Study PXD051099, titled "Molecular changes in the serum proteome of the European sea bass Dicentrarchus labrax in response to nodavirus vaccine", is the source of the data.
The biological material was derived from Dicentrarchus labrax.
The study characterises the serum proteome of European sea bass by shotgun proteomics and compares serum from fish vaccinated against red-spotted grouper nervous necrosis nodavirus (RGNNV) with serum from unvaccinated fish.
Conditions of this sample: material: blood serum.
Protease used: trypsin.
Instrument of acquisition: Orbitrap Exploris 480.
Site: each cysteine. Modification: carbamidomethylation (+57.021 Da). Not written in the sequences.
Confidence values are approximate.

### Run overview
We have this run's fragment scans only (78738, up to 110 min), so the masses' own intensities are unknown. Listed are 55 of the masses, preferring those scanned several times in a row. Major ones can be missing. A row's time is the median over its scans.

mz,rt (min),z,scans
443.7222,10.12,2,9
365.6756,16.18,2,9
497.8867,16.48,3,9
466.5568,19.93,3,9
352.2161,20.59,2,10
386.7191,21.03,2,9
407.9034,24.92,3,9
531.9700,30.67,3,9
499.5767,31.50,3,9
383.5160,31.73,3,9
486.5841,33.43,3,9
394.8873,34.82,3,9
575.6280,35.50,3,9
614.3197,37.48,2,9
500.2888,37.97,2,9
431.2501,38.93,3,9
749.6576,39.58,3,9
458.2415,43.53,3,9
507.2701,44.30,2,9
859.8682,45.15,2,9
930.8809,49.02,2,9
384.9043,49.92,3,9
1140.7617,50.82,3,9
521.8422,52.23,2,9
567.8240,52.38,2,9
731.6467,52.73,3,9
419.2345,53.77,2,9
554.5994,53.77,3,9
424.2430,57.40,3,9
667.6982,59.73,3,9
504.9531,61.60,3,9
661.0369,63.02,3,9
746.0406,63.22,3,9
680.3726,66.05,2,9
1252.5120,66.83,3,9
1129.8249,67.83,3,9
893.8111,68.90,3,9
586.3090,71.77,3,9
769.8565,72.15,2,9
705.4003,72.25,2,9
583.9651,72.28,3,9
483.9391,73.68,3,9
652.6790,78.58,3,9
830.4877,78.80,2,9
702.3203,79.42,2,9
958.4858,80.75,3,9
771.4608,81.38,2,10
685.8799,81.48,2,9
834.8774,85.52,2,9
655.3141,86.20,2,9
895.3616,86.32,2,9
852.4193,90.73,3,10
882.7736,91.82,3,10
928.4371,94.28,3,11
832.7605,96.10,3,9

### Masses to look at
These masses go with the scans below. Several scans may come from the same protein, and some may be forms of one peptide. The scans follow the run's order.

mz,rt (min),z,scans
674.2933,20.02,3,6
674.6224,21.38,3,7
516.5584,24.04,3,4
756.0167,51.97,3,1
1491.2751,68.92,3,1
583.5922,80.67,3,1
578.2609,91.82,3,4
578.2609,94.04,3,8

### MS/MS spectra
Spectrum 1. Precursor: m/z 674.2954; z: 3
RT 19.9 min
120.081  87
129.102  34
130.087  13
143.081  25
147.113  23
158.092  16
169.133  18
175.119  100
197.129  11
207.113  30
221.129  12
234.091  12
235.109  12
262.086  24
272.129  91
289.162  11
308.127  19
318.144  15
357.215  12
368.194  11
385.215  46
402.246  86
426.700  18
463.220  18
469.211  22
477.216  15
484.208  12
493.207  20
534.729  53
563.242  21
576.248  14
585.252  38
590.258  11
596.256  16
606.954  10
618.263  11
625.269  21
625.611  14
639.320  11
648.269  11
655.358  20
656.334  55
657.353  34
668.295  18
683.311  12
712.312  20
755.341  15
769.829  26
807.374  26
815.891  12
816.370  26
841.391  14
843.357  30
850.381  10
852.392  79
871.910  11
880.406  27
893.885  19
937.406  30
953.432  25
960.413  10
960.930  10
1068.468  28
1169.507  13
Ion assignments: imm(F) 120.081, y1-18 129.102, y1-17 130.087, y1 147.113, a2 207.113, b2 235.109, b3-18 318.144, y8^2 469.211, y15^3 596.256, y16^3 625.269, y11^2 648.269, precursor-18^3 668.295, y12^2 712.312, y13^2 769.829, y14^2 843.357, y7 850.381, y15^2 893.885, y8 937.406
Candidate: FSTFDKDQDSSDRNCAK, very strong, 99%

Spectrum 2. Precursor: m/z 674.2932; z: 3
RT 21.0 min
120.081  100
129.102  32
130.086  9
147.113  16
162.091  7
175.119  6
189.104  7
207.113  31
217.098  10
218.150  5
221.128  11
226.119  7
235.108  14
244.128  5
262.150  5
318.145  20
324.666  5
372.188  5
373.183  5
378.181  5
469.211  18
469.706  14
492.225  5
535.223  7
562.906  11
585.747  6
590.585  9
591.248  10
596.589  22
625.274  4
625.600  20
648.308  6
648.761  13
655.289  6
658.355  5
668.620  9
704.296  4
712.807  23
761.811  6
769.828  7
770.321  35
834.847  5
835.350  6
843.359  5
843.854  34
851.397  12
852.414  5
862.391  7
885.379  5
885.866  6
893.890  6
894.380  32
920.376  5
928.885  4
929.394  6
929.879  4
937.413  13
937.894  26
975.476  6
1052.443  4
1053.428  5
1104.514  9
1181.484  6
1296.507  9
The same precursor as scan 1. Shared peaks include scan 1's b2, y1, y8, y8^2, y13^2, y14^2, y15^2 and y16^3.
Ion assignments: imm(F) 120.081, y1-18 129.102, y1-17 130.086, y1 147.113, a2 207.113, b2-18 217.098, y2 218.150, b2 235.108, int DK 244.128, b3-18 318.145, y5^2 324.666, int KDQ 372.188, y3 378.181, y8^2 469.211, y4 492.225, y16^3 625.274, precursor-17^3 668.620, y13^2 769.828, y14-17^2 834.847, y14-17^2 13C 835.350, y14^2 843.359, y15-17^2 885.379, y15^2 893.890, b16-18^2 928.885, b16-18^2 13C 929.394, y8 937.413, y9 1052.443
Candidate: FSTFDKDQDSSDRNCAK, very strong, 99%

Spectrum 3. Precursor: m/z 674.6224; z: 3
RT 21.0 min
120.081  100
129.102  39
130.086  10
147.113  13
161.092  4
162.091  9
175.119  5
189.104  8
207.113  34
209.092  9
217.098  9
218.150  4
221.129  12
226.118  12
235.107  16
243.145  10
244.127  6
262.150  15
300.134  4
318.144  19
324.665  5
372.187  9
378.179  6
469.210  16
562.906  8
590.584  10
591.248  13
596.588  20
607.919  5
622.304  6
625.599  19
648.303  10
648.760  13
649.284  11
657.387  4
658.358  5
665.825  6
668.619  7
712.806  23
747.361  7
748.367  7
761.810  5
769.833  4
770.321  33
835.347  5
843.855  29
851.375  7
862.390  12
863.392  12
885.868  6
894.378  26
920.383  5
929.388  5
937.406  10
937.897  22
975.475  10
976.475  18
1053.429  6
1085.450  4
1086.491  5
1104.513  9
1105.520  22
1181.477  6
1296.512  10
Compared with scan 1, the neutral mass is about 0.98 Da heavier. The peaks in common include scan 1's b2, y1, y8 and y8^2. Shifted by that mass, divided by the ion's charge: scan 1's y11^2 to 648.760, y12^2 to 712.806, y13^2 to 770.321, y14^2 to 843.855, y15^2 to 894.378.
Ion assignments: imm(F) 120.081, y1-18 129.102, y1-17 130.086, y1 147.113, a2 207.113, b2-18 217.098, y2 218.150, b2 235.107, int DK 244.127, b3-18 318.144, y5^2 324.665, y3 378.179, y8^2 469.210, y14^3 562.906, y10^2 591.248, y15^3 596.588, y16^3 625.599, y11^2 648.760, precursor-18^3 668.619, y12^2 712.806, y13-17^2 761.810, y13^2 770.321, y14-17^2 835.347, y14^2 843.855, y15-17^2 885.868, y15^2 894.378, y8-17 920.383, y8 937.406, y16^2 937.897, b9 1085.450, y10 1181.477, y11 1296.512
Candidate: FSTFDKDQ[Deamidated]DSSDRNCAK, weak, 55% or FSTFDKDQDSSDRN[Deamidated]CAK, very weak, 15%

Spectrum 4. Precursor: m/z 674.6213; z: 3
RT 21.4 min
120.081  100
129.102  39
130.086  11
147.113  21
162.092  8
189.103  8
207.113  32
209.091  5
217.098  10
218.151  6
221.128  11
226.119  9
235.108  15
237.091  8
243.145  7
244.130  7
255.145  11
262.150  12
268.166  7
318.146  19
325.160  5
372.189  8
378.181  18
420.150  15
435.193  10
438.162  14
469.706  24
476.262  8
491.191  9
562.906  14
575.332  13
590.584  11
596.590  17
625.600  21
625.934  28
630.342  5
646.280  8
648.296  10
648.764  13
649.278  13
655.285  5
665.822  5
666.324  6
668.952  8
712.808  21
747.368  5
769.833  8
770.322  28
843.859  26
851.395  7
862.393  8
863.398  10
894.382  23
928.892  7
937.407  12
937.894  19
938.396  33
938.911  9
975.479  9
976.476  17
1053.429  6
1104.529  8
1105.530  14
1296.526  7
Against scan 1, this peptide measures about 0.98 Da heavier. Recurring here: that scan's b2 and y1. Shifted by that mass, divided by the ion's charge: scan 1's y8 to 938.396, y8^2 to 469.706, y11^2 to 648.764, y12^2 to 712.808, y13^2 to 770.322.
Ion assignments: imm(F) 120.081, y1-18 129.102, y1-17 130.086, y1 147.113, a2 207.113, b2-18 217.098, y2 218.151, b2 235.108, int DK 244.130, b3-18 318.146, y5^2 325.160, int KDQ 372.189, y3 378.181, y8^2 469.706, y14^3 562.906, y15^3 596.590, y16^3 625.600, y16^3 13C 625.934, y11^2 648.764, precursor-17^3 668.952, y12^2 712.808, y13^2 770.322, y14^2 843.859, y15^2 894.382, y16-18^2 928.892, y16^2 937.894, y8 938.396, y9 1053.429, y11 1296.526
Candidate: FSTFDKDQDSSDRN[Deamidated]CAK, very strong, 99%

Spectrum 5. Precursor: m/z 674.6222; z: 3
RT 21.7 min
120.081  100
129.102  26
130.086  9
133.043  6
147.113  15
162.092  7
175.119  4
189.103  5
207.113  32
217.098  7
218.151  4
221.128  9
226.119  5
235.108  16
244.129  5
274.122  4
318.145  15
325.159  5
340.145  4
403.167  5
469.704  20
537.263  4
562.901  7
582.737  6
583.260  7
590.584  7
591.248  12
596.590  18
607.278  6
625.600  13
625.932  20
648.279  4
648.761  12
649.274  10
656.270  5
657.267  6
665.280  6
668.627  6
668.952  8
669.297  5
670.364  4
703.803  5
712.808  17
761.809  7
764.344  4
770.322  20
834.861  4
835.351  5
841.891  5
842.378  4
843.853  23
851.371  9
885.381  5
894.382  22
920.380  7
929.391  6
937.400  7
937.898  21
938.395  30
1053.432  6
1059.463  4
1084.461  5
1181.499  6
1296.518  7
Same precursor as scan 4 and at about the same time. Recurring here: scan 4's y11^2, y12^2, y13^2, y14^2, y15^2, y15^3, y16^2 and y16^3.
Ion assignments: imm(F) 120.081, y1-18 129.102, y1-17 130.086, imm(C(cam)) 133.043, y1 147.113, a2 207.113, b2-18 217.098, y2 218.151, b2 235.108, int DK 244.129, b3-18 318.145, y5^2 325.159, y8^2 469.704, y10-17^2 582.737, y10^2 591.248, y15^3 596.590, y16^3 625.600, y16^3 13C 625.932, y11^2 648.761, precursor-18^3 668.627, precursor-17^3 668.952, y12-18^2 703.803, y12^2 712.808, y13-17^2 761.809, y6 764.344, y13^2 770.322, y14-17^2 835.351, y14^2 843.853, y7 851.371, y15-18^2 885.381, y15^2 894.382, y16-17^2 929.391, y16^2 937.898, y8 938.395, y9 1053.432, b9 1084.461, y10 1181.499, y11 1296.518
Candidate: FSTFDKDQDSSDRN[Deamidated]CAK, strong, 90%

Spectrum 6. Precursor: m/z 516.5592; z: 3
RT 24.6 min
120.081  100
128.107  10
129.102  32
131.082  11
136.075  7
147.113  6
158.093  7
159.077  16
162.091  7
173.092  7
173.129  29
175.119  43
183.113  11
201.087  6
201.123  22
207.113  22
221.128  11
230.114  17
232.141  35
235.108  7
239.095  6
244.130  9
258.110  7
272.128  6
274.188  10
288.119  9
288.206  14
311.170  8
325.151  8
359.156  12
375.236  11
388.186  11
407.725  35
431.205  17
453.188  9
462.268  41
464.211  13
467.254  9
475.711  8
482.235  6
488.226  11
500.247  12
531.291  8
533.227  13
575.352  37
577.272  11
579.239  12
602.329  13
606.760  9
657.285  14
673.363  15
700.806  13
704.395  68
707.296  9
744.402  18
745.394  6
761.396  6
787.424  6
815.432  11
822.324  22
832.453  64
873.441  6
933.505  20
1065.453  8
Compared with scan 2, this peptide measures about 473.20 Da lighter. The peaks in common include scan 2's b2. Shifted by that mass, divided by the ion's charge: scan 2's y8 to 464.211 (y4 here), y9 to 579.239 (y5 here), y13^2 to 533.227 (y9^2 here), y14^2 to 606.760 (y10^2 here), y15^2 to 657.285 (y11^2 here).
Ion assignments: imm(F) 120.081, y1-17 158.093, y1 175.119, a2 207.113, b2 235.108, int DKD 359.156, y4 464.211, y8^2 475.711, y9^2 533.227, y5 579.239, y10^2 606.760, y11^2 657.285, y12^2 700.806, y6 707.296, y7 822.324, y9 1065.453
Candidate: FSTFDKDQDSSDR, very strong, 99%
Further peaks fit a co-eluting peptide: VTQELSTVR, 2+, precursor 516.79. Ions: b2 201.123, y2 274.188, y3 375.236, y4 462.268, y5 575.352, y6 704.395, y7 832.453, y8 933.505

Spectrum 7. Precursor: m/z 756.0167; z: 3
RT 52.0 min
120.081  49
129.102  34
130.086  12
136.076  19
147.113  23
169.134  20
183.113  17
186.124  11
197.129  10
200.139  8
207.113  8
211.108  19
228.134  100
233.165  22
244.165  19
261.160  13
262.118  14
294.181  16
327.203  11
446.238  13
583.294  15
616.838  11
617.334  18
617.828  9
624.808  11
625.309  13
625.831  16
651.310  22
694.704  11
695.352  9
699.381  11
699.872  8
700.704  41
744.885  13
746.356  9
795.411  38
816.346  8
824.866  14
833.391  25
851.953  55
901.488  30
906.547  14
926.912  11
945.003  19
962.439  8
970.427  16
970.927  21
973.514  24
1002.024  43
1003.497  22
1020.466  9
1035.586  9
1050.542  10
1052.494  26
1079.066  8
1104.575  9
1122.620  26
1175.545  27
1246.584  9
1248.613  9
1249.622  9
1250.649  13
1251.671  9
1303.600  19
Ion assignments: imm(F) 120.081, y1-18 129.102, y1-17 130.086, imm(Y) 136.076, y1 147.113, a2 200.139, b2-17 211.108, b2 228.134, b3 327.203, y4 446.238, y5 583.294, y6 746.356, y16-17^2 816.346, y16^2 824.866, y7 833.391, y18^2 926.912, y19^2 970.427, y19^2 13C 970.927, y9 1003.497, b10 1020.466, y11 1175.545, y12 1246.584, y13 1303.600
Candidate: LNVSGFTDEGAGDGLSYHNGQK, very strong, 99%

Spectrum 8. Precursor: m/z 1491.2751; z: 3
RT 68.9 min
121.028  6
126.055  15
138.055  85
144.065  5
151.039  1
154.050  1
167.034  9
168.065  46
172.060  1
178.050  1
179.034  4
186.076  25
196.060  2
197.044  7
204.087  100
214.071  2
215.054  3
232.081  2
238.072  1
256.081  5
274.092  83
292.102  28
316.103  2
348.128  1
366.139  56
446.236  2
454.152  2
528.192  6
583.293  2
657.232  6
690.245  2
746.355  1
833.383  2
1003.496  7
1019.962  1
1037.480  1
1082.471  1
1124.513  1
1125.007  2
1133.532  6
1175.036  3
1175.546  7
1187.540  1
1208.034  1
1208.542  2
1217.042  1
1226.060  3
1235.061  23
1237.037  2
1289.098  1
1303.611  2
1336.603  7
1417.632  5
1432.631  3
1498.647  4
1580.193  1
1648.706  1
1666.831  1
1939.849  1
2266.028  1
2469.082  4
Ion assignments: HexNAc fragment oxonium 138.055, HexNAc fragment oxonium 144.065, HexNAc-2H2O oxonium 168.065, HexNAc-H2O oxonium 186.076, HexNAc oxonium 204.087, NeuAc-H2O oxonium 274.092, NeuAc oxonium 292.102, HexHexNAc oxonium 366.139, y4 446.236, Hex2HexNAc oxonium 528.192, y5 583.293, HexHexNAcNeuAc oxonium 657.232, y6 746.355, y7 833.383, y9 1003.496, y20^2 1019.962, Y0^2 1133.532, y11 1175.546, Y1^2 1235.061, y13 1303.611, Y2^2 1336.603, Y3^2 1417.632, y14 1432.631, Y4^2 1498.647, y16 1648.706, y19 1939.849, Y0 2266.028, Y1 2469.082
Candidate: LN[Glycan:HexNAc4Hex5NeuAc2]VSGFTDEGAGDGLSYHNGQK picked at isotope +1, strong, 90%

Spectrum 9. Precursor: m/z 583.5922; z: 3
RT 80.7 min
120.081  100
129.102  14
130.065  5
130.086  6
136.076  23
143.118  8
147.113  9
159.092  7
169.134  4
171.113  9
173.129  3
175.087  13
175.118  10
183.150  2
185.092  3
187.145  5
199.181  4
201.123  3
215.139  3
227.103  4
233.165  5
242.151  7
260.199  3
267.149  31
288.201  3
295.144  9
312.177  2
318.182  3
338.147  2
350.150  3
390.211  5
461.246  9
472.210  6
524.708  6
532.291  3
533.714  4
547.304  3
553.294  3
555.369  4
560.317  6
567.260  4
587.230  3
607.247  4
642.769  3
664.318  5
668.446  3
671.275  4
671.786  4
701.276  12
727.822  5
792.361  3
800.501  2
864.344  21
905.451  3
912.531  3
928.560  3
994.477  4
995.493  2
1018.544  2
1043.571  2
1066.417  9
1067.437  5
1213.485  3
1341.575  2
Ion assignments: imm(F) 120.081, imm(Y) 136.076, int LG-28 143.118, imm(W) 159.092, int LG 171.113, y1 175.118, int LGA 242.151, a2 267.149, b2 295.144, y2 312.177, int FLG 318.182, int FW[Oxidation] 350.150, b3-18 390.211, y3 472.210, y7-18^2 524.708, y7^2 533.714, y4 587.230, y8^2 607.247, y9^2 642.769, y10^2 671.275, y5 701.276, y11^2 727.822, y12-18^2 792.361, y6 864.344, y7 1066.417, y8 1213.485
Candidate: FFLGAFW[Oxidation]YNDCHR, strong, 90%

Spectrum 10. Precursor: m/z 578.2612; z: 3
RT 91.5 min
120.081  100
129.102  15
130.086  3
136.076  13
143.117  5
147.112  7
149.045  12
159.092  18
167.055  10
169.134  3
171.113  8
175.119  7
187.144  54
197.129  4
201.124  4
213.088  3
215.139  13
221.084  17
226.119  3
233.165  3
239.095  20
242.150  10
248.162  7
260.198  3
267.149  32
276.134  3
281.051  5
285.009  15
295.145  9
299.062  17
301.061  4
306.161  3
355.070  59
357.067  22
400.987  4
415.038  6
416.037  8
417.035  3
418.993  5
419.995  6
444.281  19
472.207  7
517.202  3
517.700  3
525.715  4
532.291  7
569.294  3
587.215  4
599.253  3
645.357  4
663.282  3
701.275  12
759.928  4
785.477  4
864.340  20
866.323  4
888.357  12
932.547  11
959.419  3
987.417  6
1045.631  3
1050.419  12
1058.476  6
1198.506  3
Relative to scan 9, this peptide measures about 15.99 Da lighter. Recurring here: scan 9's b2, y1, y3, y5 and y6. Shifted by that mass, divided by the ion's charge: scan 9's y7 to 1050.419, y7^2 to 525.715, y8^2 to 599.253, y10^2 to 663.282.
Ion assignments: imm(F) 120.081, imm(Y) 136.076, imm(W) 159.092, y1 175.119, int LGA 242.150, a2 267.149, int GAF 276.134, b2 295.145, y3 472.207, y7-17^2 517.202, y7-17^2 13C 517.700, y7^2 525.715, y8^2 599.253, y10^2 663.282, y5 701.275, y6 864.340, y7 1050.419
Candidate: FFLGAFWYNDCHR, very strong, 99%
Further peaks fit a co-eluting peptide: TLETDKIFDLLPVTK, 3+, precursor 578.33. Ions: y1 147.112, b2 215.139, y2 248.162, y4 444.281, y7 785.477, y8 932.547, y9 1045.631

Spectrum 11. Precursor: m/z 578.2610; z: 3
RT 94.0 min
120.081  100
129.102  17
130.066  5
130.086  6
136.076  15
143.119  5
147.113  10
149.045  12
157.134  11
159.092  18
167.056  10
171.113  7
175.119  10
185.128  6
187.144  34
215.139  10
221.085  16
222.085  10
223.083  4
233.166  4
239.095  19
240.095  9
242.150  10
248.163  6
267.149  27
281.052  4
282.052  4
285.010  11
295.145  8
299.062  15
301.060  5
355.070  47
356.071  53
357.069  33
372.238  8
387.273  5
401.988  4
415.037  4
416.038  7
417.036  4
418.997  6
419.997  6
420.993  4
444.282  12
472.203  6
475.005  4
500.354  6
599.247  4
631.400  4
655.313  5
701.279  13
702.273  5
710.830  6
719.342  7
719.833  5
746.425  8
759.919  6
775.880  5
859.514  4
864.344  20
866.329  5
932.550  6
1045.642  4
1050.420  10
Same precursor as scan 10, but 2 min later. Recurring here: that scan's b2, y1, y3, y5, y6, y7 and y8^2.
Ion assignments: imm(F) 120.081, imm(Y) 136.076, imm(W) 159.092, y1 175.119, int LGA 242.150, a2 267.149, b2 295.145, y3 472.203, y8^2 599.247, y5 701.279, y6 864.344, y7 1050.420
Candidate: FFLGAFWYNDCHR, very strong, 99%

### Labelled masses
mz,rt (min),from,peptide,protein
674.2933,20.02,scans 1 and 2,FSTFDKDQDSSDRNCAK,Fibrinogen C-terminal domain-containing protein (A0A8C4DSV2)
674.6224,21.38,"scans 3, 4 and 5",FSTFDKDQDSSDRN[Deamidated]CAK,Fibrinogen C-terminal domain-containing protein (A0A8C4DSV2)
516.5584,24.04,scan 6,FSTFDKDQDSSDR,Fibrinogen C-terminal domain-containing protein (A0A8C4DSV2)
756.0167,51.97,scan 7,LNVSGFTDEGAGDGLSYHNGQK,Fibrinogen C-terminal domain-containing protein (A0A8C4DSV2)
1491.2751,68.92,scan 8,LN[Glycan:HexNAc4Hex5NeuAc2]VSGFTDEGAGDGLSYHNGQK picked at isotope +1,Fibrinogen C-terminal domain-containing protein (A0A8C4DSV2)
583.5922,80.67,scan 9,FFLGAFW[Oxidation]YNDCHR,Fibrinogen C-terminal domain-containing protein (A0A8C4DSV2)
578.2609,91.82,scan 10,FFLGAFWYNDCHR,Fibrinogen C-terminal domain-containing protein (A0A8C4DSV2)
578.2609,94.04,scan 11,FFLGAFWYNDCHR,Fibrinogen C-terminal domain-containing protein (A0A8C4DSV2)

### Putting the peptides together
- Scans 1, 2, 4, 5, 6, 7, 8, 9, 10 and 11: 4 peptides of Fibrinogen C-terminal domain-containing protein (LOC127374614, A0A8C4DSV2). These scans cover residues 173-224 of its 267 residues. Scan 3 may belong here too.